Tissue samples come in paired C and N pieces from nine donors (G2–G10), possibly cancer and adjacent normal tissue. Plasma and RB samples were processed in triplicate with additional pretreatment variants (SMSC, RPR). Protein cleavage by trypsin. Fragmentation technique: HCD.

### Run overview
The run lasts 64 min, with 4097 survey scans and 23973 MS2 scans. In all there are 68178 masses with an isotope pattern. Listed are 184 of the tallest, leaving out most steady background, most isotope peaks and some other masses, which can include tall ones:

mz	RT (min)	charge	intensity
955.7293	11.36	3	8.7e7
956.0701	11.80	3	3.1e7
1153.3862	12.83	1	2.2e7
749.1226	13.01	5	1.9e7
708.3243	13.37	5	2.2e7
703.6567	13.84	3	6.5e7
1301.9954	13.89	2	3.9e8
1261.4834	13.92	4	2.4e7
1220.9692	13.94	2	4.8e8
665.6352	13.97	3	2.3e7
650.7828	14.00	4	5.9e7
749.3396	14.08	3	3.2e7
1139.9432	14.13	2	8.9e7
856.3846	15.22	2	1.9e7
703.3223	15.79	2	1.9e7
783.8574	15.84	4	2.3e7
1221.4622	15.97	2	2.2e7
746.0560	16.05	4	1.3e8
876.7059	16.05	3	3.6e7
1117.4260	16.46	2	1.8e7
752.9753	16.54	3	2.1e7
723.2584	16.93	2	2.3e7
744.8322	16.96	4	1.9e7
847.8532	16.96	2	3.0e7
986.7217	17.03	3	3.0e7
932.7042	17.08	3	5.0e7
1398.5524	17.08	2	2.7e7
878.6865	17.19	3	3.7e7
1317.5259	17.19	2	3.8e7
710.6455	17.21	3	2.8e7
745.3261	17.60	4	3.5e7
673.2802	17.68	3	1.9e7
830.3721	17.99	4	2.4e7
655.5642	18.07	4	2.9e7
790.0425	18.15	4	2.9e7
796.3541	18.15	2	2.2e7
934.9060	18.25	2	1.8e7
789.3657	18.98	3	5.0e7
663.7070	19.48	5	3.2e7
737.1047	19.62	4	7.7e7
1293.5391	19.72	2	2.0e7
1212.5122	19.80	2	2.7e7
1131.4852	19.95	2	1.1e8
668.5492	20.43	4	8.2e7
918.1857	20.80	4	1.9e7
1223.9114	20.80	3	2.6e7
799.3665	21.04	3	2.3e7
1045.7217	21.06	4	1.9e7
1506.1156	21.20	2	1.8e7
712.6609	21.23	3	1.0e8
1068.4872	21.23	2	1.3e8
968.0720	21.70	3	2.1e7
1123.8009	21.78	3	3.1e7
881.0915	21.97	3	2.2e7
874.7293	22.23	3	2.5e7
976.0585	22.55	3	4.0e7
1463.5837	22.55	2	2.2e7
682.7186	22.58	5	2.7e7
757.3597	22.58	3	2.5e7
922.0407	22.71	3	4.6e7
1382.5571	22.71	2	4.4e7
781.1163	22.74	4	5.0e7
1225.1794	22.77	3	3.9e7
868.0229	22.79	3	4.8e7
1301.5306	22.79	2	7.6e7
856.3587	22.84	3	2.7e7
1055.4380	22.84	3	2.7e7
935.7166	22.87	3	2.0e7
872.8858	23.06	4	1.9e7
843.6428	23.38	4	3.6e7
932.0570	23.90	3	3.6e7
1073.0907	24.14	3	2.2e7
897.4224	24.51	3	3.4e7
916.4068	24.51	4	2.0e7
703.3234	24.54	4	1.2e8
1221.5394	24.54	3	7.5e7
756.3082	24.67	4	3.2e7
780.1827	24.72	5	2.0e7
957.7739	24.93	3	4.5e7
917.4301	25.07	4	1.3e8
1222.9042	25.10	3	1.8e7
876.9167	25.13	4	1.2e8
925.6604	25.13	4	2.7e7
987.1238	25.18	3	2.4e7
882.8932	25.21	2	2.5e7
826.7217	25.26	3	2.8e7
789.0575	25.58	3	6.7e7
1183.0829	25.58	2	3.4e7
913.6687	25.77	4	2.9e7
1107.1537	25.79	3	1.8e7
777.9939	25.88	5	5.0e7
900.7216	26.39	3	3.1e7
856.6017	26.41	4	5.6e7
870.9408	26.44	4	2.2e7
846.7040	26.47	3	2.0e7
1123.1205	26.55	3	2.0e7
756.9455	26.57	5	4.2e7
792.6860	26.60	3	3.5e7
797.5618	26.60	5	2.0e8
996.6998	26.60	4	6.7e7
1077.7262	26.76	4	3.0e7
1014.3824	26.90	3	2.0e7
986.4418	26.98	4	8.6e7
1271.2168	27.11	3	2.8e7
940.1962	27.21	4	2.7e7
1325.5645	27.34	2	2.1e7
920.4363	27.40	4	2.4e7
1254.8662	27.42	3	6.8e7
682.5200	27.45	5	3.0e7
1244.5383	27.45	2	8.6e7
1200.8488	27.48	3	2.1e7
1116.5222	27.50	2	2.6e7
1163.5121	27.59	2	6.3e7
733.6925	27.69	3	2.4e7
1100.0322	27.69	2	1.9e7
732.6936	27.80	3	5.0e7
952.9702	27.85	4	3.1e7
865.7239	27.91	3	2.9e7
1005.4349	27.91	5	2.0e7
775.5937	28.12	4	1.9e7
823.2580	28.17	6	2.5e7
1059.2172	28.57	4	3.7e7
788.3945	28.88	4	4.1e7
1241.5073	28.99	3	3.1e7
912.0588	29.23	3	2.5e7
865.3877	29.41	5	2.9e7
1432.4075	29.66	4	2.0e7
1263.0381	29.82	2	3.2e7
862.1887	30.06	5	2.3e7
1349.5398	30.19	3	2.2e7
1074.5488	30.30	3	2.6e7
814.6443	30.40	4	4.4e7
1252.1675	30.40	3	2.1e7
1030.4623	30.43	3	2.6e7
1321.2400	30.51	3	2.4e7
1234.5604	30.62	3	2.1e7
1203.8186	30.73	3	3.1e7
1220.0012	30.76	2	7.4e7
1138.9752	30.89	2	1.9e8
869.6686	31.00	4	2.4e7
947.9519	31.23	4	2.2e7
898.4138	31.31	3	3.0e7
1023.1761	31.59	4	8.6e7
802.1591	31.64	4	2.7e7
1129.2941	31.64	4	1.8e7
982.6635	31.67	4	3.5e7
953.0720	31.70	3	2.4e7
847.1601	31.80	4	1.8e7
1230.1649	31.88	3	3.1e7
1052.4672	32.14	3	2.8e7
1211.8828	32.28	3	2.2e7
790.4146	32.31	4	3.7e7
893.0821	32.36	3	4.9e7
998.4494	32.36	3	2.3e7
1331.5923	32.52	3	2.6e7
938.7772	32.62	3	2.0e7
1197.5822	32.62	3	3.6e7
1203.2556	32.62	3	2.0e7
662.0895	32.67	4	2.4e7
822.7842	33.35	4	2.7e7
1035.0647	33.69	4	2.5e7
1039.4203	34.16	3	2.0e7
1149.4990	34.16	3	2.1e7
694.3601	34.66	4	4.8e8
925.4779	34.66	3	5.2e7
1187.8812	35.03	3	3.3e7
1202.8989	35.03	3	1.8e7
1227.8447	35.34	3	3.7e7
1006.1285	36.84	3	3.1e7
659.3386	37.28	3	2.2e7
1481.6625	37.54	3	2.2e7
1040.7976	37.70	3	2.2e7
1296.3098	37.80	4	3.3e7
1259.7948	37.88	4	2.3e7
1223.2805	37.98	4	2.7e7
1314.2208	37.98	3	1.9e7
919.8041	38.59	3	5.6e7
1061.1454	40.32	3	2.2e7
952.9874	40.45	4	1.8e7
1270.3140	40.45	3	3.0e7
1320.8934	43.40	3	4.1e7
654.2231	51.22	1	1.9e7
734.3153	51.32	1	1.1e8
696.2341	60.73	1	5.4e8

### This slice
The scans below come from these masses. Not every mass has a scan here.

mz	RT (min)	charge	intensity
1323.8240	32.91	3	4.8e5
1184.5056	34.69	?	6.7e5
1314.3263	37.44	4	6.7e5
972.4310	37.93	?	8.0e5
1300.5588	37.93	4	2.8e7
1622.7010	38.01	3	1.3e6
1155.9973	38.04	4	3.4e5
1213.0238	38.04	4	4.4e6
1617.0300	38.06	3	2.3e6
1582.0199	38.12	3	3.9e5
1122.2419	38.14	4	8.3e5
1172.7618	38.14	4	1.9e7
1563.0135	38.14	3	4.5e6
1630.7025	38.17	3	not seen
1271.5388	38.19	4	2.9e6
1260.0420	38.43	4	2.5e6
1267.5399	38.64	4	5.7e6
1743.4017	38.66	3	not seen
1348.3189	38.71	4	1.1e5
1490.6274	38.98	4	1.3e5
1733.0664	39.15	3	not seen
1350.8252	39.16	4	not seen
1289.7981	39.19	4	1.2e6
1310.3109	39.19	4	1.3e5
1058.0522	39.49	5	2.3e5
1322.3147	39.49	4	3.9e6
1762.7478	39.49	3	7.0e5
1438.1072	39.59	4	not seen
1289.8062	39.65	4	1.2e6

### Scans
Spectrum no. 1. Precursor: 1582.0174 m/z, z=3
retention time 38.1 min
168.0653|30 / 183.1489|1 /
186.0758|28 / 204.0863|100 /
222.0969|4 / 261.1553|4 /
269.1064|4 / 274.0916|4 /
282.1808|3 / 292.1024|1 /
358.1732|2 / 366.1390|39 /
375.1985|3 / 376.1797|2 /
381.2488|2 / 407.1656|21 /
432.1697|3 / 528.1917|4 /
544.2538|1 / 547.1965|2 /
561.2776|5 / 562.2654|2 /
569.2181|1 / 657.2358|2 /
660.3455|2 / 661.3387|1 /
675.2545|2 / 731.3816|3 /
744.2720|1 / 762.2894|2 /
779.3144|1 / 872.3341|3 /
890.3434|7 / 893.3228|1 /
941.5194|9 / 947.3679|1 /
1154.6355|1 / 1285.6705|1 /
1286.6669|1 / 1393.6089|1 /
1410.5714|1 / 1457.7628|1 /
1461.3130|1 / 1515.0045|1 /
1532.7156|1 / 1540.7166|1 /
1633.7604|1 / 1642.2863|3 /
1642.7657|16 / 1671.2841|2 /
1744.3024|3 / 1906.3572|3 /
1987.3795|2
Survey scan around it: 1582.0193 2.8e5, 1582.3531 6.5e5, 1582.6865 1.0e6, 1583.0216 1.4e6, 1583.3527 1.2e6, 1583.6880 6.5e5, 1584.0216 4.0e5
Possible identities: no confident match

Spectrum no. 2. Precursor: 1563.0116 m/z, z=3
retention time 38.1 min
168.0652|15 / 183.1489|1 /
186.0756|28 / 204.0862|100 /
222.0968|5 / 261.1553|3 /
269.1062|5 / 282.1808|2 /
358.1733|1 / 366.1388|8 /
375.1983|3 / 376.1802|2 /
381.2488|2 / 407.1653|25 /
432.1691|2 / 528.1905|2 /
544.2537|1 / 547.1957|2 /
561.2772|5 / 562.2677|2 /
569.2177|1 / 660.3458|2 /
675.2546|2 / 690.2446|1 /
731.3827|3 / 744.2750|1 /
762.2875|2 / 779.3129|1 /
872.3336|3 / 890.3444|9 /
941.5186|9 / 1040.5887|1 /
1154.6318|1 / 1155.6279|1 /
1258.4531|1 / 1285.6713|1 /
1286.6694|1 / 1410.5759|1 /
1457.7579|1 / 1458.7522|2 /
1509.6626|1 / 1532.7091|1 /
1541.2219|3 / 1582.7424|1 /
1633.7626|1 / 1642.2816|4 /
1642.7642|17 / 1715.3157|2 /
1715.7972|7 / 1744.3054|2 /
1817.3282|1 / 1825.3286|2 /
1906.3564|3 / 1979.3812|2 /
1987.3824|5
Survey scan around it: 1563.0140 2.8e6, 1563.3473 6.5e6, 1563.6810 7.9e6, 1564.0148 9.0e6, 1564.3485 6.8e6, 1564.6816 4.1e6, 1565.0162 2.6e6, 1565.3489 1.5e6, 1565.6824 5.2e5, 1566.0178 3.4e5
Possible identities: unknown

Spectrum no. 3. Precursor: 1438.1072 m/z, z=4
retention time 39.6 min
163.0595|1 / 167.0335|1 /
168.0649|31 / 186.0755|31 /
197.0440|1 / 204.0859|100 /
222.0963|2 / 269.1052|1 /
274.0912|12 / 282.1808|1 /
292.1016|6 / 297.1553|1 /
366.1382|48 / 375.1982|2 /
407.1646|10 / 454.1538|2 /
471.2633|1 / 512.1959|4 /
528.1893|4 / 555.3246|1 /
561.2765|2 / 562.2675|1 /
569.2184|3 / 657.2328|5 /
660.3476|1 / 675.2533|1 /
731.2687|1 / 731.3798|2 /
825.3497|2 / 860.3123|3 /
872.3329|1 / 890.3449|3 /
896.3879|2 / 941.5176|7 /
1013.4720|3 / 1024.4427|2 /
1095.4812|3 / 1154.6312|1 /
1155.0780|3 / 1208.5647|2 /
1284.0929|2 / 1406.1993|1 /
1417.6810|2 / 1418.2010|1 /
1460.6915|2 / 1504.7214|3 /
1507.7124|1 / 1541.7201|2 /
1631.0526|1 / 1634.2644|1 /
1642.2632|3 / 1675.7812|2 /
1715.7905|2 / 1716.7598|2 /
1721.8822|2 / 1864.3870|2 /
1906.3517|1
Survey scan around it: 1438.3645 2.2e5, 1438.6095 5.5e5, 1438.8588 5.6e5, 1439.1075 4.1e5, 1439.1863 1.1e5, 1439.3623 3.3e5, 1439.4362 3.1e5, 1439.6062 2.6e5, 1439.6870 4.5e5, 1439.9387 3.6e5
Possible identities: unidentified

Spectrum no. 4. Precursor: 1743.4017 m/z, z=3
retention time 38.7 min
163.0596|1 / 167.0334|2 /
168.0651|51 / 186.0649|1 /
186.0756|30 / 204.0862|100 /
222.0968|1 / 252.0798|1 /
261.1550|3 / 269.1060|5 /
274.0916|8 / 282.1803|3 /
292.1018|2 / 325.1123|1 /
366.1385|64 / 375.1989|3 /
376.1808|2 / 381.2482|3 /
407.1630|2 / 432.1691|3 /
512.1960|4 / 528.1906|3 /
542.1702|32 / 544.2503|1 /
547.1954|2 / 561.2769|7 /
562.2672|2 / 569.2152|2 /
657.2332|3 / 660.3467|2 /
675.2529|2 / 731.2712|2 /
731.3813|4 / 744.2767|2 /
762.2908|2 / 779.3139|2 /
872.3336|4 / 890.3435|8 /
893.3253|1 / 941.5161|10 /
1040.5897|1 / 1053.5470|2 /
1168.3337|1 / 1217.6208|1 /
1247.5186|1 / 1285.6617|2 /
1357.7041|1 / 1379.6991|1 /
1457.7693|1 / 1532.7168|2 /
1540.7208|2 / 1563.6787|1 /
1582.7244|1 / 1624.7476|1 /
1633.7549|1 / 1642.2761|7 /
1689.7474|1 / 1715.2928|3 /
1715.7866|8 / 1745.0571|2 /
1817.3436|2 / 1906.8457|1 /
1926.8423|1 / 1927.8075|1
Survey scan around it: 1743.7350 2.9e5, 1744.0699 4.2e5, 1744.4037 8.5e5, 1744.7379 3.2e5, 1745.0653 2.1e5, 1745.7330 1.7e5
Possible identities:
#1 MHYDQSQPPYYN[+2147.7510]VTAMNVPIAVWNGGK, 90%
Marked peaks:
261.1550 → y3 +GGK
375.1989 → y4 +N
561.2769 → y5 +W
660.3467 → y6 +V
731.3813 → y7 +A
941.5161 → y9 +PI
1040.5897 → y10 +V
1285.6617 → y12 +MN
1457.7693 → y14 +TA
269.1060 → b2 +MH
432.1691 → b3 +Y
547.1954 → b4 +D
675.2529 → b5 +Q
762.2908 → b6 +S
890.3435 → b7 +Q
1247.5186 → b10 +PPY
544.2503 → y5-NH3
744.2767 → b6-H2O
872.3336 → b7-H2O
168.0651 → HexNAc-2H2O oxonium
186.0756 → HexNAc-H2O oxonium
204.0862 → HexNAc oxonium
274.0916 → NeuAc-H2O oxonium
292.1018 → NeuAc oxonium
366.1385 → HexHexNAc oxonium
512.1960 → HexHexNAcFuc oxonium
528.1906 → Hex2HexNAc oxonium
657.2332 → HexHexNAcNeuAc oxonium
1540.7208 → Y0^2
1642.2761 → Y1^2
1715.2928 → Y1+Fuc^2
282.1803 → internal-PIA
381.2482 → internal-VPIA
1715.7866 → Y1+Fuc^2 M+1

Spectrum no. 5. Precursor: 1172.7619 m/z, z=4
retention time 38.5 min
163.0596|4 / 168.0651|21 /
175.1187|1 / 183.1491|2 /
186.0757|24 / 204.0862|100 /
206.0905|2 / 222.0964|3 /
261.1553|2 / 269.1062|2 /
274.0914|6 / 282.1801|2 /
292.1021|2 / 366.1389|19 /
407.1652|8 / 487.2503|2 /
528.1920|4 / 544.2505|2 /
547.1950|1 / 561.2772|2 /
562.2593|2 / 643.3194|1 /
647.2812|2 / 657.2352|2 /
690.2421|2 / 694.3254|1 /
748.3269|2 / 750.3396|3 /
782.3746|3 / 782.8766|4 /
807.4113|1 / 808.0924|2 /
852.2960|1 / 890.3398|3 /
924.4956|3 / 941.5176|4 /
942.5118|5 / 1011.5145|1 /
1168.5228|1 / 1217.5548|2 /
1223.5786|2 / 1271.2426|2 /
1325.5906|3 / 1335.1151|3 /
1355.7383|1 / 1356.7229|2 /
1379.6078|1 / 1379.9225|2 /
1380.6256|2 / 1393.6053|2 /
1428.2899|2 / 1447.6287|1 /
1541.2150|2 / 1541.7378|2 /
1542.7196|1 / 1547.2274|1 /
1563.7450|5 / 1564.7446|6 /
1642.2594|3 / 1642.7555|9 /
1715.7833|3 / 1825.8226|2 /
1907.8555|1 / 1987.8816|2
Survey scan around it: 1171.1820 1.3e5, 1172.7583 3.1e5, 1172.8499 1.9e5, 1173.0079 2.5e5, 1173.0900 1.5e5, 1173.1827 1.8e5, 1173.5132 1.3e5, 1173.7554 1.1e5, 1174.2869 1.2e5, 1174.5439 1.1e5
Possible identities: no peptide assigned

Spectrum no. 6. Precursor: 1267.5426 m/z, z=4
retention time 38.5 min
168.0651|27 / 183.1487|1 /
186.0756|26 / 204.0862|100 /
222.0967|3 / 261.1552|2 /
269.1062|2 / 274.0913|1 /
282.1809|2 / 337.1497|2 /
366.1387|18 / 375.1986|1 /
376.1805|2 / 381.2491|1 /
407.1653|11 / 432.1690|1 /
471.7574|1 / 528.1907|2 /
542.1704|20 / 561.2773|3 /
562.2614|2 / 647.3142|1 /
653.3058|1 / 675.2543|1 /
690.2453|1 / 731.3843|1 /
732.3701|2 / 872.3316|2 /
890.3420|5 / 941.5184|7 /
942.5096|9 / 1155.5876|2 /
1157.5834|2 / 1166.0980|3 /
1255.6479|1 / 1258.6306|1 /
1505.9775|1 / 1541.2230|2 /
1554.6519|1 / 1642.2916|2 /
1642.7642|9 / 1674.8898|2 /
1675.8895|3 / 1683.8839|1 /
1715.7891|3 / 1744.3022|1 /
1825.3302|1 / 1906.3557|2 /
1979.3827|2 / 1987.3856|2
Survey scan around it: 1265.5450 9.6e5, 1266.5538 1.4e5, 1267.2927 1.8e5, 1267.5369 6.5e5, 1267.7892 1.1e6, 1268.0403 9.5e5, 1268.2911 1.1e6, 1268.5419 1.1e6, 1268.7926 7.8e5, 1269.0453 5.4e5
Possible identities: unidentified

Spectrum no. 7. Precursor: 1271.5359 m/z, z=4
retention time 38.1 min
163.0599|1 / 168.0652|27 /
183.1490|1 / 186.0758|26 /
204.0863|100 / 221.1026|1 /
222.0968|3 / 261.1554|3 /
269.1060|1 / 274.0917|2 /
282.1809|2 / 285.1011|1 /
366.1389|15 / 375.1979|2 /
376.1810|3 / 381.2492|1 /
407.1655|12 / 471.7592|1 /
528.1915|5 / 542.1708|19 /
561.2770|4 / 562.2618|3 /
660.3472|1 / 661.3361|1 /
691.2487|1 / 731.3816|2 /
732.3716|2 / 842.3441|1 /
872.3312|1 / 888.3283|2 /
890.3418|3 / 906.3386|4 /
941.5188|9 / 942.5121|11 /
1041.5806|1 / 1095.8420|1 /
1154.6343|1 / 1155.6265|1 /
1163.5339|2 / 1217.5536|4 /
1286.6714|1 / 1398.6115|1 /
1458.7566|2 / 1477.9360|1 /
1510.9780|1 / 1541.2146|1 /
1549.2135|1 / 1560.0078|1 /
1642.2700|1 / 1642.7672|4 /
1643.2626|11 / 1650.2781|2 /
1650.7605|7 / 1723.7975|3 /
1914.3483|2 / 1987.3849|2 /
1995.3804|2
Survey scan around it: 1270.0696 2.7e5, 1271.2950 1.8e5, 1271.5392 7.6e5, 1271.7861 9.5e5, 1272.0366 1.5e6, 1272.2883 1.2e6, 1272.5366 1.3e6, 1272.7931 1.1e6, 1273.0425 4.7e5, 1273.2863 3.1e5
Possible identities: unidentified

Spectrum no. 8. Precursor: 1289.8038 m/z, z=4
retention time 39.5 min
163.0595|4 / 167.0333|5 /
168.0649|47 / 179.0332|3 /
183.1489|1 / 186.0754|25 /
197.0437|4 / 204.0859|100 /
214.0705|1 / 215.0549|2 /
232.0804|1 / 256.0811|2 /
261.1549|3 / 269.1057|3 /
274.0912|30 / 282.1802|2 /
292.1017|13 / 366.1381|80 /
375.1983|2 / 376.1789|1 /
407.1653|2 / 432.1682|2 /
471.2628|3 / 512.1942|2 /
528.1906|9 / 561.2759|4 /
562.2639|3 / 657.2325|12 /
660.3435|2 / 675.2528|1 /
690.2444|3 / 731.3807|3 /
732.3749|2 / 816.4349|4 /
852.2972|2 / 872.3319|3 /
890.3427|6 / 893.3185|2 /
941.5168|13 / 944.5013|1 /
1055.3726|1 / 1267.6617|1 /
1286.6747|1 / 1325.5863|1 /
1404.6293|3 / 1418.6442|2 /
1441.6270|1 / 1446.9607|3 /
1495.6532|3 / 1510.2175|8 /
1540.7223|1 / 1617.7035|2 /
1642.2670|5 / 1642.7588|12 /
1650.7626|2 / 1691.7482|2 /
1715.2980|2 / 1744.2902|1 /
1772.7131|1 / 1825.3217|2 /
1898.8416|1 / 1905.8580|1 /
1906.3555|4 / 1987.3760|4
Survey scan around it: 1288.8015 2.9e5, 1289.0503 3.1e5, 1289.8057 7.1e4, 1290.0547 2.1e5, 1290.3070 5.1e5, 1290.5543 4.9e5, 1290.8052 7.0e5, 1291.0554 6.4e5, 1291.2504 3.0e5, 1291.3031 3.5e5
Possible identities:
#1 MHYDQSQPPYYNVTAMNVPIAVWNGGK carrying about 2076 Da of N-glycan of unsettled composition, 90%
Marked peaks:
261.1549 → y3 +GGK
375.1983 → y4 +N
561.2759 → y5 +W
660.3435 → y6 +V
731.3807 → y7 +A
941.5168 → y9 +PI
471.2628 → y9^2
269.1057 → b2 +MH
432.1682 → b3 +Y
675.2528 → b5 +DQ
890.3427 → b7 +SQ
872.3319 → b7-H2O
168.0649 → HexNAc-2H2O oxonium
186.0754 → HexNAc-H2O oxonium
204.0859 → HexNAc oxonium
274.0912 → NeuAc-H2O oxonium
292.1017 → NeuAc oxonium
366.1381 → HexHexNAc oxonium
528.1906 → Hex2HexNAc oxonium
657.2325 → HexHexNAcNeuAc oxonium
1540.7223 → Y0^2
1642.2670 → Y1^2
1905.8580 → Y4^2
282.1802 → internal-PIA
1642.7588 → Y1^2 M+1
1906.3555 → Y4^2 M+1

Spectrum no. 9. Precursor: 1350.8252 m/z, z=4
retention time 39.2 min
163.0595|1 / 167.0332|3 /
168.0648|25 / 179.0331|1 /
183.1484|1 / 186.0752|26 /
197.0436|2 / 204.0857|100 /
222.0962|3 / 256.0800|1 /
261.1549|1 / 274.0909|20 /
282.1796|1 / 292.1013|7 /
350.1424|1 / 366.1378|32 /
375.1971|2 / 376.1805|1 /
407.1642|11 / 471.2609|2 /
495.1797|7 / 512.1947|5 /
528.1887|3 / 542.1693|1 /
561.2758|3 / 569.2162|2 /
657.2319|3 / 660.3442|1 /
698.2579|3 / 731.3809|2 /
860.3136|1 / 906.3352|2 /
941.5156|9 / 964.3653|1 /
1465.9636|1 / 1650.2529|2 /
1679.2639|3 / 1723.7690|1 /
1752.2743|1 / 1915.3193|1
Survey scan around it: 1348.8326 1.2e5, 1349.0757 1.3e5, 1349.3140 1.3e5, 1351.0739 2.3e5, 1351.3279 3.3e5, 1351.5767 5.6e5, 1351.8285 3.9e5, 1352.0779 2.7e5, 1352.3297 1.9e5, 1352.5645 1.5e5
Possible identities: none found

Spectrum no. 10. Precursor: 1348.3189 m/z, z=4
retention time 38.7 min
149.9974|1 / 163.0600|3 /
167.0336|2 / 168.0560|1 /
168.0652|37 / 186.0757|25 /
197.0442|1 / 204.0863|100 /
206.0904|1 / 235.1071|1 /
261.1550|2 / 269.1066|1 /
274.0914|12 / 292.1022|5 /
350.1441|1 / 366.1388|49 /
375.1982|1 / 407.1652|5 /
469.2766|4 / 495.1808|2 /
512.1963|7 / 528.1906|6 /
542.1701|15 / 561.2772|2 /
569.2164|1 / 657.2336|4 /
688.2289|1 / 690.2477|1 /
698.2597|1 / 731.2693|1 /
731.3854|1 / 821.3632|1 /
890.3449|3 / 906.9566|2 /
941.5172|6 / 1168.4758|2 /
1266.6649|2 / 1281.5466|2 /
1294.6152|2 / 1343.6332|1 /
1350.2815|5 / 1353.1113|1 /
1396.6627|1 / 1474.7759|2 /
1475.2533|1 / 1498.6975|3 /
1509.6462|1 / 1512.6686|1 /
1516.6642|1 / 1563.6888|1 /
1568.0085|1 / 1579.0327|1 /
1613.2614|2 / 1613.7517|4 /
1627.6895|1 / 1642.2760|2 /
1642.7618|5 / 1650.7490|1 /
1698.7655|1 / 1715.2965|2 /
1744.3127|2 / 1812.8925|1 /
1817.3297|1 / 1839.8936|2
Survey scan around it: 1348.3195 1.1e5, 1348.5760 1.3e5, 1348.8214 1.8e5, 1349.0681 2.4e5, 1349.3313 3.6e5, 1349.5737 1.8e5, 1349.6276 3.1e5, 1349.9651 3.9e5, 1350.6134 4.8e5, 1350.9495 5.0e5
Possible identities: unknown

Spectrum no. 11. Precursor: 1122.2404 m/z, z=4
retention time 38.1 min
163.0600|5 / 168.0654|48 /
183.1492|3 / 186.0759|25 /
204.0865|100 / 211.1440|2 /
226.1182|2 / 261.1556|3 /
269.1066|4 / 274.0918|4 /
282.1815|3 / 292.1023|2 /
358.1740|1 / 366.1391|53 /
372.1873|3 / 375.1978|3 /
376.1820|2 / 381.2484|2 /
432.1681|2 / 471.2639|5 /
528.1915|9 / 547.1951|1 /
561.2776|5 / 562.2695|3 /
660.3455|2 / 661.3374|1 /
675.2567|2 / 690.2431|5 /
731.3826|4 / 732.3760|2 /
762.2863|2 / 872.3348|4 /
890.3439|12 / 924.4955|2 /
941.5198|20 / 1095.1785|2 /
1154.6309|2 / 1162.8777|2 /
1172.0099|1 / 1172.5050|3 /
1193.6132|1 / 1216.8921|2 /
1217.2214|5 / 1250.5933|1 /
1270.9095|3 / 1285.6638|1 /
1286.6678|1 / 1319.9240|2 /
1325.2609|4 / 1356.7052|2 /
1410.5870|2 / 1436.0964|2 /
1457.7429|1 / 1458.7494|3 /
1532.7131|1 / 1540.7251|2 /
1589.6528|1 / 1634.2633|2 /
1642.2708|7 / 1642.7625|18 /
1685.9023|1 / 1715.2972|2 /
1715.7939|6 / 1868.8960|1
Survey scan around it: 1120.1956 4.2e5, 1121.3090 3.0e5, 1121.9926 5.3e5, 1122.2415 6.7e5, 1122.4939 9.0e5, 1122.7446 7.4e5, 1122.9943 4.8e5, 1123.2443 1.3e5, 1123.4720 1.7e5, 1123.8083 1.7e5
Possible identities:
#1 MHYDQSQPPYYNVTAMNVPIAVWNGGK plus an N-glycan near 1403 Da; its composition is open, taking the precursor as the M+2 isotope peak, 90%
Marked peaks:
261.1556 → y3 +GGK
375.1978 → y4 +N
561.2776 → y5 +W
660.3455 → y6 +V
731.3826 → y7 +A
941.5198 → y9 +PI
471.2639 → y9^2
1154.6309 → y11 +NV
1285.6638 → y12 +M
1356.7052 → y13 +A
1457.7429 → y14 +T
269.1066 → b2 +MH
432.1681 → b3 +Y
547.1951 → b4 +D
675.2567 → b5 +Q
762.2863 → b6 +S
890.3439 → b7 +Q
1410.5870 → b11
358.1740 → y4-NH3
924.4955 → y9-NH3
872.3348 → b7-H2O
168.0654 → HexNAc-2H2O oxonium
186.0759 → HexNAc-H2O oxonium
204.0865 → HexNAc oxonium
366.1391 → HexHexNAc oxonium
528.1915 → Hex2HexNAc oxonium
1095.1785 → Y1^3
1162.8777 → Y2^3
1216.8921 → Y3^3
1270.9095 → Y4^3
1540.7251 → Y0^2
1642.2708 → Y1^2
1715.2972 → Y1+Fuc^2
183.1492 → internal-PI-CO
211.1440 → internal-PI
226.1182 → internal-QP
282.1815 → internal-PIA
381.2484 → internal-VPIA
1217.2214 → Y3^3 M+1
1286.6678 → y12 M+1
1642.7625 → Y1^2 M+1
1715.7939 → Y1+Fuc^2 M+1

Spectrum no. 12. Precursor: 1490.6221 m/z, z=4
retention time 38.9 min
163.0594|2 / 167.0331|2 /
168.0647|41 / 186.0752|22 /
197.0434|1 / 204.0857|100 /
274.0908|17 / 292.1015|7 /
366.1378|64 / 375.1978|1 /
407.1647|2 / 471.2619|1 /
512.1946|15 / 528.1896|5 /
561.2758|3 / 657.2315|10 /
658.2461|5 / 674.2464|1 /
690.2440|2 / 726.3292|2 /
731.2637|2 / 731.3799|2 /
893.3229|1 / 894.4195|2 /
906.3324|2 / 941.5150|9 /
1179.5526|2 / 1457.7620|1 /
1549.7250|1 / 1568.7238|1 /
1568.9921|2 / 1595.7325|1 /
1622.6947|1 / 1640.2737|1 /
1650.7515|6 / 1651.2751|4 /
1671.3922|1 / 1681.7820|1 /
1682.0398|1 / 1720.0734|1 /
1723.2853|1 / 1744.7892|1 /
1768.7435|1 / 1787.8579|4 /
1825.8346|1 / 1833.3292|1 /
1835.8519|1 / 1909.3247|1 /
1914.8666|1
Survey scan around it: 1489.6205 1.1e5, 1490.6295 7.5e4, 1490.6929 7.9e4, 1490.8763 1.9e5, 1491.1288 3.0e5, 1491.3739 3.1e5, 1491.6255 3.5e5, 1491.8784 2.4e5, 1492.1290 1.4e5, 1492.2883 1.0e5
Possible identities: no reliable match

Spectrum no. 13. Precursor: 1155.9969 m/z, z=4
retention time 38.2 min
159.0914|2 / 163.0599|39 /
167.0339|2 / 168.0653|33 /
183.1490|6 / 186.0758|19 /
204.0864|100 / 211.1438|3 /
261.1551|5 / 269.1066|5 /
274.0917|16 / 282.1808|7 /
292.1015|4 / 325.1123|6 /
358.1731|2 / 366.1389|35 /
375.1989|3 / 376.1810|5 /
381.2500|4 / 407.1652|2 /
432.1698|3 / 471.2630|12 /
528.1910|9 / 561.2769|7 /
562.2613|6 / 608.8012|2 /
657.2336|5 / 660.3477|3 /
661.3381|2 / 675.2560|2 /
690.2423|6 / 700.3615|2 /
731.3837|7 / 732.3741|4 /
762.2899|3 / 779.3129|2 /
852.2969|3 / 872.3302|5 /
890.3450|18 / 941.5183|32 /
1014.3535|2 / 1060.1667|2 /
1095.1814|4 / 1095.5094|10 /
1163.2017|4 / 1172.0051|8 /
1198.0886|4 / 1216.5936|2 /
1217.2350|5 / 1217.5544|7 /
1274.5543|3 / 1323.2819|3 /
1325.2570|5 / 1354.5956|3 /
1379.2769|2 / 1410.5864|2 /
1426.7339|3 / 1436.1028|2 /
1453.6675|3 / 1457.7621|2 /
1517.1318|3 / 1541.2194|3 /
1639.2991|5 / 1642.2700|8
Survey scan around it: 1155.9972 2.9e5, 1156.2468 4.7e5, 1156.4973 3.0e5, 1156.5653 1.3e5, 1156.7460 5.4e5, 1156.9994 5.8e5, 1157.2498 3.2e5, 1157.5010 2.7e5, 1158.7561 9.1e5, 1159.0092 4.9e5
Possible identities: no reliable match

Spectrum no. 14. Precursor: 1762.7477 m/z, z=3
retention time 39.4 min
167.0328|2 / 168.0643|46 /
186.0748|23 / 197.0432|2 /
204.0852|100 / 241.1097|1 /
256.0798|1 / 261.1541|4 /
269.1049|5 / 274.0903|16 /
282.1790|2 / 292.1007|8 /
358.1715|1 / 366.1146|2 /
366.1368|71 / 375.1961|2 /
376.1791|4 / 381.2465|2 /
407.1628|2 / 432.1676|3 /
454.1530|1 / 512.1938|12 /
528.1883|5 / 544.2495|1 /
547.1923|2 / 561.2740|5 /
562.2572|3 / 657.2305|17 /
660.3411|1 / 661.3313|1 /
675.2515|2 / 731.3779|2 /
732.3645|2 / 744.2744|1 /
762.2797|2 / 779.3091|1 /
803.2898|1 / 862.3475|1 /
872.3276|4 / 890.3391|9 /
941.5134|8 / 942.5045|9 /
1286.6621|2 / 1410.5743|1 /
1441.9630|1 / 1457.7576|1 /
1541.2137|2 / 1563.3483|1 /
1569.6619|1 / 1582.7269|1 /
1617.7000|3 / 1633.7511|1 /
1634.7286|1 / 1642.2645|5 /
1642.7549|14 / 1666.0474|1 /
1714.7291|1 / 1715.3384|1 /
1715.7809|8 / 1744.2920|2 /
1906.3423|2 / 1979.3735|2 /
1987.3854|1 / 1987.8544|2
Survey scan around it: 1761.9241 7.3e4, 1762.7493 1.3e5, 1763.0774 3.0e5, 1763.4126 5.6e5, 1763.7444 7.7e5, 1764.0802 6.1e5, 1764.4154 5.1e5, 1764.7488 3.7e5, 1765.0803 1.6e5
Possible identities: not identified

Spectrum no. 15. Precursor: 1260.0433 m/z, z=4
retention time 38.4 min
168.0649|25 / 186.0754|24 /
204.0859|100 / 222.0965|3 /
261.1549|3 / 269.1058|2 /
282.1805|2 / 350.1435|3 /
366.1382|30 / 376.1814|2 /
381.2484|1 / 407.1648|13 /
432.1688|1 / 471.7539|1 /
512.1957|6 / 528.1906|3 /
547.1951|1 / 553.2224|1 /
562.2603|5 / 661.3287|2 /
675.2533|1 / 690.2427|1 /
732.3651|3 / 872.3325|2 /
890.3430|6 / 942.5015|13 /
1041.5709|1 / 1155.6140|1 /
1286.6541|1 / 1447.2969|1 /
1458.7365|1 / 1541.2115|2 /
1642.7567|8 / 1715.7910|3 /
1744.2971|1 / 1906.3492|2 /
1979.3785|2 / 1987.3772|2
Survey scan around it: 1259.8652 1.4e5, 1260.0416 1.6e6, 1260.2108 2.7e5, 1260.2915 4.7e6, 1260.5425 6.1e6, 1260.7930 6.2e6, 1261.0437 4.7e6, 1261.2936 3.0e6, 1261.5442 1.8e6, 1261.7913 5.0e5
Possible identities: unassigned

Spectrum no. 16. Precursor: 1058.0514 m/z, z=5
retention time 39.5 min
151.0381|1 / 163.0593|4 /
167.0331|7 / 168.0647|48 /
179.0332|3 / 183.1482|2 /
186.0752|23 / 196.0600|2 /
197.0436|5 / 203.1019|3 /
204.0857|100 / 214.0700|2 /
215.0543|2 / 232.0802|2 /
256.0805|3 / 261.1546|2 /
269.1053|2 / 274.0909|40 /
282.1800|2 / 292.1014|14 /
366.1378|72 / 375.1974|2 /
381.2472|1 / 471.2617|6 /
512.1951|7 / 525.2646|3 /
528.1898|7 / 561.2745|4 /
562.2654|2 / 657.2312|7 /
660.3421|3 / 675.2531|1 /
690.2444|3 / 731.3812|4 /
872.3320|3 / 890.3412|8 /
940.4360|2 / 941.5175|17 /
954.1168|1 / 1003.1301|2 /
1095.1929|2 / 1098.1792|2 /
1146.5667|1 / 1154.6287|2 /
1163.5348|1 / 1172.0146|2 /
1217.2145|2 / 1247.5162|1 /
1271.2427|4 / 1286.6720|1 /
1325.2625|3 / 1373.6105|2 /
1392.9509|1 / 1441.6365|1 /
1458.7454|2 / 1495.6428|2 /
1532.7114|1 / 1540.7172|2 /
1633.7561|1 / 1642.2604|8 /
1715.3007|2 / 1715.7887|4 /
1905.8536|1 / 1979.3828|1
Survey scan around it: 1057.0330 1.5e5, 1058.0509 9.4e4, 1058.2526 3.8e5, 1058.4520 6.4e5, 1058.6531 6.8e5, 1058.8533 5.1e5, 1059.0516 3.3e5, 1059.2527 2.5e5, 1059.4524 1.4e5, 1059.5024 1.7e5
Possible identities:
#1 MHYDQSQPPYYNVTAMNVPIAVWNGGK, glycosylated (about 2206 Da of glycan, composition uncertain), 90%
Marked peaks:
261.1546 → y3 +GGK
375.1974 → y4 +N
561.2745 → y5 +W
660.3421 → y6 +V
731.3812 → y7 +A
941.5175 → y9 +PI
471.2617 → y9^2
1154.6287 → y11 +NV
269.1053 → b2 +MH
675.2531 → b5 +YDQ
890.3412 → b7 +SQ
1247.5162 → b10 +PPY
872.3320 → b7-H2O
168.0647 → HexNAc-2H2O oxonium
186.0752 → HexNAc-H2O oxonium
204.0857 → HexNAc oxonium
274.0909 → NeuAc-H2O oxonium
292.1014 → NeuAc oxonium
366.1378 → HexHexNAc oxonium
512.1951 → HexHexNAcFuc oxonium
528.1898 → Hex2HexNAc oxonium
657.2312 → HexHexNAcNeuAc oxonium
1540.7172 → Y0^2
1642.2604 → Y1^2
1905.8536 → Y4^2
282.1800 → internal-PIA
381.2472 → internal-VPIA

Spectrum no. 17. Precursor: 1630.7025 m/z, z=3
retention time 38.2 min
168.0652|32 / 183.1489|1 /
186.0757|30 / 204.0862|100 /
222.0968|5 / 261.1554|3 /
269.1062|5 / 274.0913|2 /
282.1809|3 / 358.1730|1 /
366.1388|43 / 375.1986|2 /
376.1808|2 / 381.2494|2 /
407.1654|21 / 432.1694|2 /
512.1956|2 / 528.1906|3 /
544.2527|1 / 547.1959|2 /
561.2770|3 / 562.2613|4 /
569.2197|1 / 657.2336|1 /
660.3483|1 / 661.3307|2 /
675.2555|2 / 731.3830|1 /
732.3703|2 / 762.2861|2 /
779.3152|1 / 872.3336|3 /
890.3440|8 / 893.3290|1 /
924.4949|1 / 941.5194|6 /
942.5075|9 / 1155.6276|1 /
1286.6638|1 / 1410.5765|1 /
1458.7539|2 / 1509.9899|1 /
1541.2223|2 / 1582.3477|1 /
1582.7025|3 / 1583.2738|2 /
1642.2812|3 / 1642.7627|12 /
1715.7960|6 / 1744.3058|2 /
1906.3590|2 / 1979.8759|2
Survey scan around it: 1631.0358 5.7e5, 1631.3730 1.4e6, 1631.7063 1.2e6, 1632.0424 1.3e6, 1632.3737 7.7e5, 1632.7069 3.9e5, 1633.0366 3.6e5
Possible identities: unassigned

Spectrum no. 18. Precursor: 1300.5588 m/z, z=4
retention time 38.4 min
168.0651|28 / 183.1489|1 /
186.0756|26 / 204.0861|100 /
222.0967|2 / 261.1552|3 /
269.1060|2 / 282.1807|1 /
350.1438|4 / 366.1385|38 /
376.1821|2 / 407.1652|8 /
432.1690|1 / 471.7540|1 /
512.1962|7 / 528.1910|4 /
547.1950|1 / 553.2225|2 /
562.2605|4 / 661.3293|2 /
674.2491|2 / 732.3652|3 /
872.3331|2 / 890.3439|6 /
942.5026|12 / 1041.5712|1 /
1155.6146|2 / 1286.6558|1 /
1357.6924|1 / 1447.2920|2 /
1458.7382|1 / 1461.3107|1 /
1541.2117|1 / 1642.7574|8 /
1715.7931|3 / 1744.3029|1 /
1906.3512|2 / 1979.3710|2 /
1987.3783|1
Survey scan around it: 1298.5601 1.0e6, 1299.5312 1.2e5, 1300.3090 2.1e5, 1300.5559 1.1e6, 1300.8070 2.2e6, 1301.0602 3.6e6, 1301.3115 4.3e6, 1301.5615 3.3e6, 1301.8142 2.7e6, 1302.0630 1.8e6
Possible identities: no confident match

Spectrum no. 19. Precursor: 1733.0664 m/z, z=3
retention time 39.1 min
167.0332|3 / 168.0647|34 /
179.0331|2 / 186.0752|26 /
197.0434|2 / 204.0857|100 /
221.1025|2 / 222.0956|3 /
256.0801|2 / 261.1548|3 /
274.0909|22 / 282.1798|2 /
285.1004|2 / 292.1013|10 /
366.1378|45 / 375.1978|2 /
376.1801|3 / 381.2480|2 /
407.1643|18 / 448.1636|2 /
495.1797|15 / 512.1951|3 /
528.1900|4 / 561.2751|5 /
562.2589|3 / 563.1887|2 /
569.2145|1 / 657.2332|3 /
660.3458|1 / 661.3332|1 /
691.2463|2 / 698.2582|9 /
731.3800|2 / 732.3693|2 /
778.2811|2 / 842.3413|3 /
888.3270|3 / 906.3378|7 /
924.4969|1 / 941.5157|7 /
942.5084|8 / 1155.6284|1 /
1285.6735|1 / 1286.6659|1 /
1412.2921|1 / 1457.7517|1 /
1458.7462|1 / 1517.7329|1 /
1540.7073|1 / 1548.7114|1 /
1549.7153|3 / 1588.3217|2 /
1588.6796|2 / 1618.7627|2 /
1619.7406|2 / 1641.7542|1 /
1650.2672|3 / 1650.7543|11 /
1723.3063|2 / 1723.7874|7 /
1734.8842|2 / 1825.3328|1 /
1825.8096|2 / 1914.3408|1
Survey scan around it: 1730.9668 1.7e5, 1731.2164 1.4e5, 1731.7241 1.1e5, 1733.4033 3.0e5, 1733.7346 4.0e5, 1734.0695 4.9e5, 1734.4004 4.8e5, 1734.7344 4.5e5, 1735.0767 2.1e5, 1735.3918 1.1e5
Possible identities:
#1 M[+15.9949]HYDQSQPPYYN[+2100.7615]VTAMNVPIAVWNGGK, 90%
Marked peaks:
261.1548 → y3 +GGK
375.1978 → y4 +N
561.2751 → y5 +W
660.3458 → y6 +V
731.3800 → y7 +A
941.5157 → y9 +PI
1285.6735 → y12 +MNV
1457.7517 → y14 +TA
285.1004 → b2 +M[+15.9949]H
448.1636 → b3 +Y
563.1887 → b4 +D
691.2463 → b5 +Q
778.2811 → b6 +S
906.3378 → b7 +Q
924.4969 → y9-NH3
221.1025 → b2-CH4SO
842.3413 → b7-CH4SO
888.3270 → b7-H2O
168.0647 → HexNAc-2H2O oxonium
186.0752 → HexNAc-H2O oxonium
204.0857 → HexNAc oxonium
274.0909 → NeuAc-H2O oxonium
292.1013 → NeuAc oxonium
366.1378 → HexHexNAc oxonium
512.1951 → HexHexNAcFuc oxonium
528.1900 → Hex2HexNAc oxonium
657.2332 → HexHexNAcNeuAc oxonium
1548.7114 → Y0^2
1650.2672 → Y1^2
282.1798 → internal-PIA
381.2480 → internal-VPIA
1286.6659 → y12 M+1
1458.7462 → y14 M+1

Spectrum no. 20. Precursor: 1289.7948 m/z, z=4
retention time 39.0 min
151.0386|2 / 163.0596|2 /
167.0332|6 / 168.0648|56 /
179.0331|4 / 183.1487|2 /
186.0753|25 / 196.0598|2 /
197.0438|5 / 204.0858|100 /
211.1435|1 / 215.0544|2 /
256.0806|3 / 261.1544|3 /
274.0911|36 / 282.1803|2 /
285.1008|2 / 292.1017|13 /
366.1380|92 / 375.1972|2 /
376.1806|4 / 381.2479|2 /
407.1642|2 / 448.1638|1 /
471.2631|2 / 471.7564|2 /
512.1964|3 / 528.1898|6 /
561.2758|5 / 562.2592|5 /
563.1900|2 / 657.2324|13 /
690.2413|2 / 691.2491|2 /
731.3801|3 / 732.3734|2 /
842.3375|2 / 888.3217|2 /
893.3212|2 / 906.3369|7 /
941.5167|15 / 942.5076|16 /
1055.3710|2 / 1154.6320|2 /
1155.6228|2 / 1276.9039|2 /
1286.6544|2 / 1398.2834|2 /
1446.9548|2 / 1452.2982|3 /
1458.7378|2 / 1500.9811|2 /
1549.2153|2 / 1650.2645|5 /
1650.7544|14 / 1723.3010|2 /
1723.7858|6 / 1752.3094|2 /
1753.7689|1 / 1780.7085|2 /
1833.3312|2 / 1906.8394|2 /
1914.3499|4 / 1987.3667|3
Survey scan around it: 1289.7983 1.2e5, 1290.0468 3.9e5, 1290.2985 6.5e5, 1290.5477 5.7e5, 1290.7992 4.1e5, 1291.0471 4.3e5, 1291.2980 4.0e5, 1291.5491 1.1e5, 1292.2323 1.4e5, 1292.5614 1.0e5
Possible identities: no confident match

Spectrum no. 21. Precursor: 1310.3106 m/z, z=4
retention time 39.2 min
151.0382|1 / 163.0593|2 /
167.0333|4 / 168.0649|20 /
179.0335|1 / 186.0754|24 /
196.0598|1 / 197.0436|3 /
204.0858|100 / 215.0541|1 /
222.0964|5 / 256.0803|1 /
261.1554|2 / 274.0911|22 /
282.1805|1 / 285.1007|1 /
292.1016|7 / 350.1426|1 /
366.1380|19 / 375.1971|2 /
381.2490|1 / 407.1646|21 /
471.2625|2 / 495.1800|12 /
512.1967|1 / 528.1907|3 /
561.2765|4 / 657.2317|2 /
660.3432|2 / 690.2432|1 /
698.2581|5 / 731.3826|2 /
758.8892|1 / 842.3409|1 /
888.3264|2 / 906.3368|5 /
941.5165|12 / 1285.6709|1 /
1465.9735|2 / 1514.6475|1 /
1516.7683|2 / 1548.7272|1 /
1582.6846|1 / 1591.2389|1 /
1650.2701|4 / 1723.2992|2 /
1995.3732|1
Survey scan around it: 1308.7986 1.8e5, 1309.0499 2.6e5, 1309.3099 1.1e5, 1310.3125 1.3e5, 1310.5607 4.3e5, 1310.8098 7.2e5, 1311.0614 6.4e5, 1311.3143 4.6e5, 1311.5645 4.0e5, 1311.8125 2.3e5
Possible identities:
#1 M[+15.9949]HYDQSQPPYYN[+2141.7880]VTAMNVPIAVWNGGK, 90%
Marked peaks:
261.1554 → y3 +GGK
375.1971 → y4 +N
561.2765 → y5 +W
660.3432 → y6 +V
731.3826 → y7 +A
941.5165 → y9 +PI
471.2625 → y9^2
1285.6709 → y12 +MNV
285.1007 → b2 +M[+15.9949]H
906.3368 → b7
842.3409 → b7-CH4SO
888.3264 → b7-H2O
168.0649 → HexNAc-2H2O oxonium
186.0754 → HexNAc-H2O oxonium
204.0858 → HexNAc oxonium
274.0911 → NeuAc-H2O oxonium
292.1016 → NeuAc oxonium
366.1380 → HexHexNAc oxonium
512.1967 → HexHexNAcFuc oxonium
528.1907 → Hex2HexNAc oxonium
657.2317 → HexHexNAcNeuAc oxonium
1548.7272 → Y0^2
1650.2701 → Y1^2
1723.2992 → Y1+Fuc^2
282.1805 → internal-PIA
381.2490 → internal-VPIA

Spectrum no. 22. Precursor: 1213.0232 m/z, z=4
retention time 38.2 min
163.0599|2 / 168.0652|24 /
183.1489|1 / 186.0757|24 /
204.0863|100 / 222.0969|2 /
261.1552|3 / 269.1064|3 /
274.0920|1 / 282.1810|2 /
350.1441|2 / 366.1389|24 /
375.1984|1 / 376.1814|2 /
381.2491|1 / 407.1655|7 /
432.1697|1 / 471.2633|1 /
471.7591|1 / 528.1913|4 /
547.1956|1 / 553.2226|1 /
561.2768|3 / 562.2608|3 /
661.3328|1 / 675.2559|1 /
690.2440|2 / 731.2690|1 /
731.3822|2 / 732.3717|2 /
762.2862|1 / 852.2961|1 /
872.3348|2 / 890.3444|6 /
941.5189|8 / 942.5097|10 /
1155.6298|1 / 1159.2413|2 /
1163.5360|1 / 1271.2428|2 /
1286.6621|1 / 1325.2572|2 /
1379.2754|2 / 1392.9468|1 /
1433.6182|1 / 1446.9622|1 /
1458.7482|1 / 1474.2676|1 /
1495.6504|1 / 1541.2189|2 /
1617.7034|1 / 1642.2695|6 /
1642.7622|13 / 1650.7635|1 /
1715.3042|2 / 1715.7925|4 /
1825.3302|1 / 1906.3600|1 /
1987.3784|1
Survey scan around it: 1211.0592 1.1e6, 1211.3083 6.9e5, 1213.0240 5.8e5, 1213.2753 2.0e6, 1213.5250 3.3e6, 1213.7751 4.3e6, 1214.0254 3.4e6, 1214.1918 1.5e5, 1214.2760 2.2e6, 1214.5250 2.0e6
Possible identities:
#1 MHYDQSQPPYYN[+1768.6395]VTAMNVPIAVWNGGK, 90%
Marked peaks:
261.1552 → y3 +GGK
375.1984 → y4 +N
561.2768 → y5 +W
731.3822 → y7 +AV
941.5189 → y9 +PI
471.2633 → y9^2
269.1064 → b2 +MH
432.1697 → b3 +Y
547.1956 → b4 +D
675.2559 → b5 +Q
762.2862 → b6 +S
890.3444 → b7 +Q
872.3348 → b7-H2O
168.0652 → HexNAc-2H2O oxonium
186.0757 → HexNAc-H2O oxonium
204.0863 → HexNAc oxonium
366.1389 → HexHexNAc oxonium
528.1913 → Hex2HexNAc oxonium
1642.2695 → Y1^2
1715.3042 → Y1+Fuc^2
282.1810 → internal-PIA
381.2491 → internal-VPIA
1642.7622 → Y1^2 M+1
1715.7925 → Y1+Fuc^2 M+1

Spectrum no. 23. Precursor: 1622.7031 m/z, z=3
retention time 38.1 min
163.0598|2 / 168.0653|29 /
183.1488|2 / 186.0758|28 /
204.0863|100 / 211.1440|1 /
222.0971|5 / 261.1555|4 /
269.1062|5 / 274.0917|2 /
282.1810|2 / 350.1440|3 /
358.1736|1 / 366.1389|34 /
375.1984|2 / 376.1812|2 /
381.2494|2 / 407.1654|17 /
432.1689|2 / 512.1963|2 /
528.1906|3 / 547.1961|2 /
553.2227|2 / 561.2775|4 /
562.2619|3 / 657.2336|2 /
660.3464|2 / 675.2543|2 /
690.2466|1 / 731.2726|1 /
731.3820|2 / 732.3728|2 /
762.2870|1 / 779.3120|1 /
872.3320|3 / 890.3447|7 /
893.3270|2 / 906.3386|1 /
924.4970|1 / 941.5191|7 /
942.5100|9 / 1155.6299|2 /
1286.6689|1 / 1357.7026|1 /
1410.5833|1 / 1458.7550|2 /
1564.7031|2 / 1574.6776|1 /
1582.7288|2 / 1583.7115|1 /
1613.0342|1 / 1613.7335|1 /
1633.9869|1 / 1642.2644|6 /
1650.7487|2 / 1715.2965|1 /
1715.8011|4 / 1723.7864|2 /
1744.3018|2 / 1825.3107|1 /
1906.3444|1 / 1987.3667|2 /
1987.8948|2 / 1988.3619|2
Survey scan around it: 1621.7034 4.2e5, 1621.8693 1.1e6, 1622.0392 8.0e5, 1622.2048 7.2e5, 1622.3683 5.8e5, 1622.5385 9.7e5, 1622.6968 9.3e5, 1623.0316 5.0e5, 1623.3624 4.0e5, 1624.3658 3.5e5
Possible identities: unidentified

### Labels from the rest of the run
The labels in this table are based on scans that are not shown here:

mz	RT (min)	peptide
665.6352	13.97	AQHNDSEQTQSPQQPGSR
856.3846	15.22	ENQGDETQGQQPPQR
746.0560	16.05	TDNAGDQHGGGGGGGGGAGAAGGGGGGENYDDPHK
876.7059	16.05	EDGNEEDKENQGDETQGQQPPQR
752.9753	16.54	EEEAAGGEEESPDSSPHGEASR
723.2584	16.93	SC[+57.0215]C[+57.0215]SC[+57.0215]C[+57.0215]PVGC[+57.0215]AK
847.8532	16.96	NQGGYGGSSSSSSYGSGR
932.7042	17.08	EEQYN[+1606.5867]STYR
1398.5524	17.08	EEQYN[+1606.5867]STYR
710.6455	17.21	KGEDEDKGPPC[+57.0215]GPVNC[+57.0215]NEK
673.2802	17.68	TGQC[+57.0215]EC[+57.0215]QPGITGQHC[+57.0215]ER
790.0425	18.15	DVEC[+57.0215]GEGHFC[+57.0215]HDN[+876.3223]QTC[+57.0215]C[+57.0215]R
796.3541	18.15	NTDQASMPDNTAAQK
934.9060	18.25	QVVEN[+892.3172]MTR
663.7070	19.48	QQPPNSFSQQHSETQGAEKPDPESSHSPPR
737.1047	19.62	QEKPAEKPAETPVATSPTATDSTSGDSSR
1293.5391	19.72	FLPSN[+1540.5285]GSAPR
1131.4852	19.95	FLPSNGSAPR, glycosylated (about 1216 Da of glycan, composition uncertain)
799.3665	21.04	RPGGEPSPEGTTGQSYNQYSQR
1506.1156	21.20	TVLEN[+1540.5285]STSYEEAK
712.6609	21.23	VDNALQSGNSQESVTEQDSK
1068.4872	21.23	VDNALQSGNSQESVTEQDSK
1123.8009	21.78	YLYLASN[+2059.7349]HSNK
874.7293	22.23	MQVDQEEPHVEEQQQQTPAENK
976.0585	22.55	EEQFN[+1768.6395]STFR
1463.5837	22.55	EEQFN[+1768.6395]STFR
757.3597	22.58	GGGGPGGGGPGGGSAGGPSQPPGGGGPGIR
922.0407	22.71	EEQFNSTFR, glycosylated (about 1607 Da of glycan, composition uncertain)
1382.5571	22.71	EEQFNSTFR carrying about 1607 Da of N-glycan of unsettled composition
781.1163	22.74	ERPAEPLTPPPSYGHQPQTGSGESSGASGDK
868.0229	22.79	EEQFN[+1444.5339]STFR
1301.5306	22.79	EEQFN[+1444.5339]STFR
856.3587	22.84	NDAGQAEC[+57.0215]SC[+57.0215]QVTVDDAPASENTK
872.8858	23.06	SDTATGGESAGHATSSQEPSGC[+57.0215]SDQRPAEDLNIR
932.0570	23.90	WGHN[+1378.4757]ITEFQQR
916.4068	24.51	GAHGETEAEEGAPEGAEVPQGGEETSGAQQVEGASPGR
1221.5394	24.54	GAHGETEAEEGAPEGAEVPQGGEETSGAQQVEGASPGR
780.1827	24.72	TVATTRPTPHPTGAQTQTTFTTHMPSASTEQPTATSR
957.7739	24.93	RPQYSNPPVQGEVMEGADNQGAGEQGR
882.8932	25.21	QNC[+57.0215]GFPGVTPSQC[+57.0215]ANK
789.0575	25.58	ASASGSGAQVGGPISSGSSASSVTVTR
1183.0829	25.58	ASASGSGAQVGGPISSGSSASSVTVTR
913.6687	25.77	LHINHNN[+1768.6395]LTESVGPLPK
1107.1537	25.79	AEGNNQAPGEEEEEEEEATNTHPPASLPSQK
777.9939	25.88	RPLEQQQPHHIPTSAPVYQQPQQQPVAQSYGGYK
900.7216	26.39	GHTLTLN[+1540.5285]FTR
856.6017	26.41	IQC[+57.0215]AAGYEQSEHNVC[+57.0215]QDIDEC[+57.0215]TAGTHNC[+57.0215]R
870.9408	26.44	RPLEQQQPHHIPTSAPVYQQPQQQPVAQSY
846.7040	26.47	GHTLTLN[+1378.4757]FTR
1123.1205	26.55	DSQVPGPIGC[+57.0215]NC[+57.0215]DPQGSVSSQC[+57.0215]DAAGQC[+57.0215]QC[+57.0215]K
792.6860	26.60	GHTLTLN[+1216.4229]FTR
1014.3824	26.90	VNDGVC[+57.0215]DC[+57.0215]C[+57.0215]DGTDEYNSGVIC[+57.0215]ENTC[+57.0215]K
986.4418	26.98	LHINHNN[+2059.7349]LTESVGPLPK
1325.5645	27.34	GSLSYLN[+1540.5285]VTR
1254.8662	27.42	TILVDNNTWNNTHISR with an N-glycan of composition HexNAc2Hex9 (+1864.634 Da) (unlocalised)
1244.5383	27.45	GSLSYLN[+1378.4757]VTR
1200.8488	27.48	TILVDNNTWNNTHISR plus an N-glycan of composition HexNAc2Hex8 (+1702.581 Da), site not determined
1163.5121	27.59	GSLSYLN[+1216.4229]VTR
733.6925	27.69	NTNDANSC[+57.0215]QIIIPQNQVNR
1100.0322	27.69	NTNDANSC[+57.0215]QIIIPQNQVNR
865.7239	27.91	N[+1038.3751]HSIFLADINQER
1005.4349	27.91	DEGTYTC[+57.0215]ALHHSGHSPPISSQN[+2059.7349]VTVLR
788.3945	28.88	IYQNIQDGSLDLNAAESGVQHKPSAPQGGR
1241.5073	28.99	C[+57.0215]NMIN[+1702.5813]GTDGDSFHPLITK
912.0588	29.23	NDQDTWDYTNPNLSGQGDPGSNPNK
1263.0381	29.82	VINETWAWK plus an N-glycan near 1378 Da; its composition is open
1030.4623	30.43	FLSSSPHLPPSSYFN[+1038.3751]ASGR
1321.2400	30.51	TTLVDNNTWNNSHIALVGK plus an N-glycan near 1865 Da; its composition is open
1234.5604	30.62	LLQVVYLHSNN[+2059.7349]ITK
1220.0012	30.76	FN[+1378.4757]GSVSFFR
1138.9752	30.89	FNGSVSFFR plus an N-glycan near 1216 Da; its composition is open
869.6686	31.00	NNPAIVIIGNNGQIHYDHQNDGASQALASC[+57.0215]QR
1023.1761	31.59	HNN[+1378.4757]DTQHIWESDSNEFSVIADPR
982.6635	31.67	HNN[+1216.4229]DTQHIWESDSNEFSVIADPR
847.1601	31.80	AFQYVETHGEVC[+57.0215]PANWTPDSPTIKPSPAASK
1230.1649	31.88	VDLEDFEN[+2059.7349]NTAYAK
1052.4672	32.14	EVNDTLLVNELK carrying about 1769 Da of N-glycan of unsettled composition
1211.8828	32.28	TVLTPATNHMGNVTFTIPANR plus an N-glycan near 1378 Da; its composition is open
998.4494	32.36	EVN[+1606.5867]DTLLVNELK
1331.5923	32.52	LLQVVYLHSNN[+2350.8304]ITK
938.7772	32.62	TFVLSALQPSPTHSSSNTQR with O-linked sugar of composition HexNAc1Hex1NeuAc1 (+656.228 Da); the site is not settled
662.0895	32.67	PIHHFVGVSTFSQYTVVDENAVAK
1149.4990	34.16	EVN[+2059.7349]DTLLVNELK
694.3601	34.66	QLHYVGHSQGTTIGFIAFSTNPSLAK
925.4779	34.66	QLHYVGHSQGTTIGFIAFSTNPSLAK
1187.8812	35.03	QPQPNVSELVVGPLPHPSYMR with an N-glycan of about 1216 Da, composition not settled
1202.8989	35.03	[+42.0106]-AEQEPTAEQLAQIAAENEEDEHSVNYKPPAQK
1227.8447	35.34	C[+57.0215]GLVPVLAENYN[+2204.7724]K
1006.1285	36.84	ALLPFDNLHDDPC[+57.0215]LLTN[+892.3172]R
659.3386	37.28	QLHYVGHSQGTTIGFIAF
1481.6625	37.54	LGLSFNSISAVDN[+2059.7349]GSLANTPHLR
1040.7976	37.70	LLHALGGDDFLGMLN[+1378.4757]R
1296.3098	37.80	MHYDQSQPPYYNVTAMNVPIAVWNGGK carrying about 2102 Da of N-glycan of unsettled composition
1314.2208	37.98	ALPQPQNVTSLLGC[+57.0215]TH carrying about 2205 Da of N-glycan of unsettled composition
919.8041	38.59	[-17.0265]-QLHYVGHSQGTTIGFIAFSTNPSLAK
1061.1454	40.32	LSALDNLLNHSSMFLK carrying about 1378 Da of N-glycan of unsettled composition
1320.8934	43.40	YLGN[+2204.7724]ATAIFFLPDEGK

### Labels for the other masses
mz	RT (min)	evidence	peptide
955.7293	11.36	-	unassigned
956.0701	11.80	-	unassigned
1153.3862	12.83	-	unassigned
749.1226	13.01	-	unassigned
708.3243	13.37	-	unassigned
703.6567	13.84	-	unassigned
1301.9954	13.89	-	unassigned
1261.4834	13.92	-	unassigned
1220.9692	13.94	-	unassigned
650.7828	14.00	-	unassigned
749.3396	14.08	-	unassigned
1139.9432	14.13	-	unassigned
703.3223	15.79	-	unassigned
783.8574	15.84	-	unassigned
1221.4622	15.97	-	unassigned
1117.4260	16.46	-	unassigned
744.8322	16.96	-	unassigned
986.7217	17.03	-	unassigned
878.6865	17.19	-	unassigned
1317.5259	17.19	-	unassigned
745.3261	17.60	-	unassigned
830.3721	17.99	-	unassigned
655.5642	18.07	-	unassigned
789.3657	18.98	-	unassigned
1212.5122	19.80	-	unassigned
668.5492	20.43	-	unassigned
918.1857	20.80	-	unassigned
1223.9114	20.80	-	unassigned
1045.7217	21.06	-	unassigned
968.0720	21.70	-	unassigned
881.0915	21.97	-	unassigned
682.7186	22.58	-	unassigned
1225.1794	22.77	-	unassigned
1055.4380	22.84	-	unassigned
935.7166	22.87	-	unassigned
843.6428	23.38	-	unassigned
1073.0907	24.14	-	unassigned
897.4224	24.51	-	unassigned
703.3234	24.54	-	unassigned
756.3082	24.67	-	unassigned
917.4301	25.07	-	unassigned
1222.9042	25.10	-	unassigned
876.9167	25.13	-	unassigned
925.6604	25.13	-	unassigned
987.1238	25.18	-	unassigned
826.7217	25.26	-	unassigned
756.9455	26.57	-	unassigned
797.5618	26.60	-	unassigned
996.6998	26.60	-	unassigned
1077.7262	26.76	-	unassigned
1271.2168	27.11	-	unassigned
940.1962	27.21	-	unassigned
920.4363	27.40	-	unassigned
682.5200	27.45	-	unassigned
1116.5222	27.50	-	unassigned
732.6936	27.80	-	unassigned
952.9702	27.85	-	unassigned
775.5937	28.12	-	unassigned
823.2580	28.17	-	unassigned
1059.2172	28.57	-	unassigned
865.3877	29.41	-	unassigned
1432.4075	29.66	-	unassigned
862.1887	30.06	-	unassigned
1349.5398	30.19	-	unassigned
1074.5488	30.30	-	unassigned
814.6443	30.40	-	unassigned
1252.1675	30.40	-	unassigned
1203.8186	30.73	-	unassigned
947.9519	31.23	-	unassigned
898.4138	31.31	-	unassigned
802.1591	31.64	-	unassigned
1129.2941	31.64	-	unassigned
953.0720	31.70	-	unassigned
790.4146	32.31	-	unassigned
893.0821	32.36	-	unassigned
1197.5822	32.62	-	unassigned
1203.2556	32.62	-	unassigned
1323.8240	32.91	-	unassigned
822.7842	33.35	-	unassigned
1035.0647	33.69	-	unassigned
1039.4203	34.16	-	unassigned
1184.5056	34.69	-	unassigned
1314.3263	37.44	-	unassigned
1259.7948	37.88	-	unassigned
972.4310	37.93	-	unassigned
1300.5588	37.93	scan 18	unassigned
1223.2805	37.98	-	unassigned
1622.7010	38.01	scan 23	unassigned
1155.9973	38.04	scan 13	unassigned
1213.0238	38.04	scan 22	MHYDQSQPPYYN[+1768.6395]VTAMNVPIAVWNGGK
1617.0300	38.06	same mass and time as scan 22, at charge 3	MHYDQSQPPYYN[+1768.6395]VTAMNVPIAVWNGGK
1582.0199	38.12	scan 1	unassigned
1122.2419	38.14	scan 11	MHYDQSQPPYYNVTAMNVPIAVWNGGK with an N-glycan of about 1403 Da, composition not settled, taking the precursor as the M+2 isotope peak
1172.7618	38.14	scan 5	unassigned
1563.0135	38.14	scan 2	unassigned
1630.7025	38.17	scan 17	unassigned
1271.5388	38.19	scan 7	unassigned
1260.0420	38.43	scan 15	unassigned
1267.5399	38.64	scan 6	unassigned
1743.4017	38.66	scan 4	MHYDQSQPPYYN[+2147.7510]VTAMNVPIAVWNGGK
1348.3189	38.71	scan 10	unassigned
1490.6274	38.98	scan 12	unassigned
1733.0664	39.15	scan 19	M[+15.9949]HYDQSQPPYYN[+2100.7615]VTAMNVPIAVWNGGK
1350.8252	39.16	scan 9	unassigned
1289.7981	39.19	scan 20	unassigned
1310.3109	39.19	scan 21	M[+15.9949]HYDQSQPPYYN[+2141.7880]VTAMNVPIAVWNGGK
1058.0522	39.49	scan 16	MHYDQSQPPYYNVTAMNVPIAVWNGGK plus an N-glycan near 2206 Da; its composition is open
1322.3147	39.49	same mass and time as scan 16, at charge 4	MHYDQSQPPYYNVTAMNVPIAVWNGGK plus an N-glycan near 2206 Da; its composition is open
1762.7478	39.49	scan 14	unassigned
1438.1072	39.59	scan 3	unassigned
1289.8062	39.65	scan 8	MHYDQSQPPYYNVTAMNVPIAVWNGGK, glycosylated (about 2076 Da of glycan, composition uncertain)
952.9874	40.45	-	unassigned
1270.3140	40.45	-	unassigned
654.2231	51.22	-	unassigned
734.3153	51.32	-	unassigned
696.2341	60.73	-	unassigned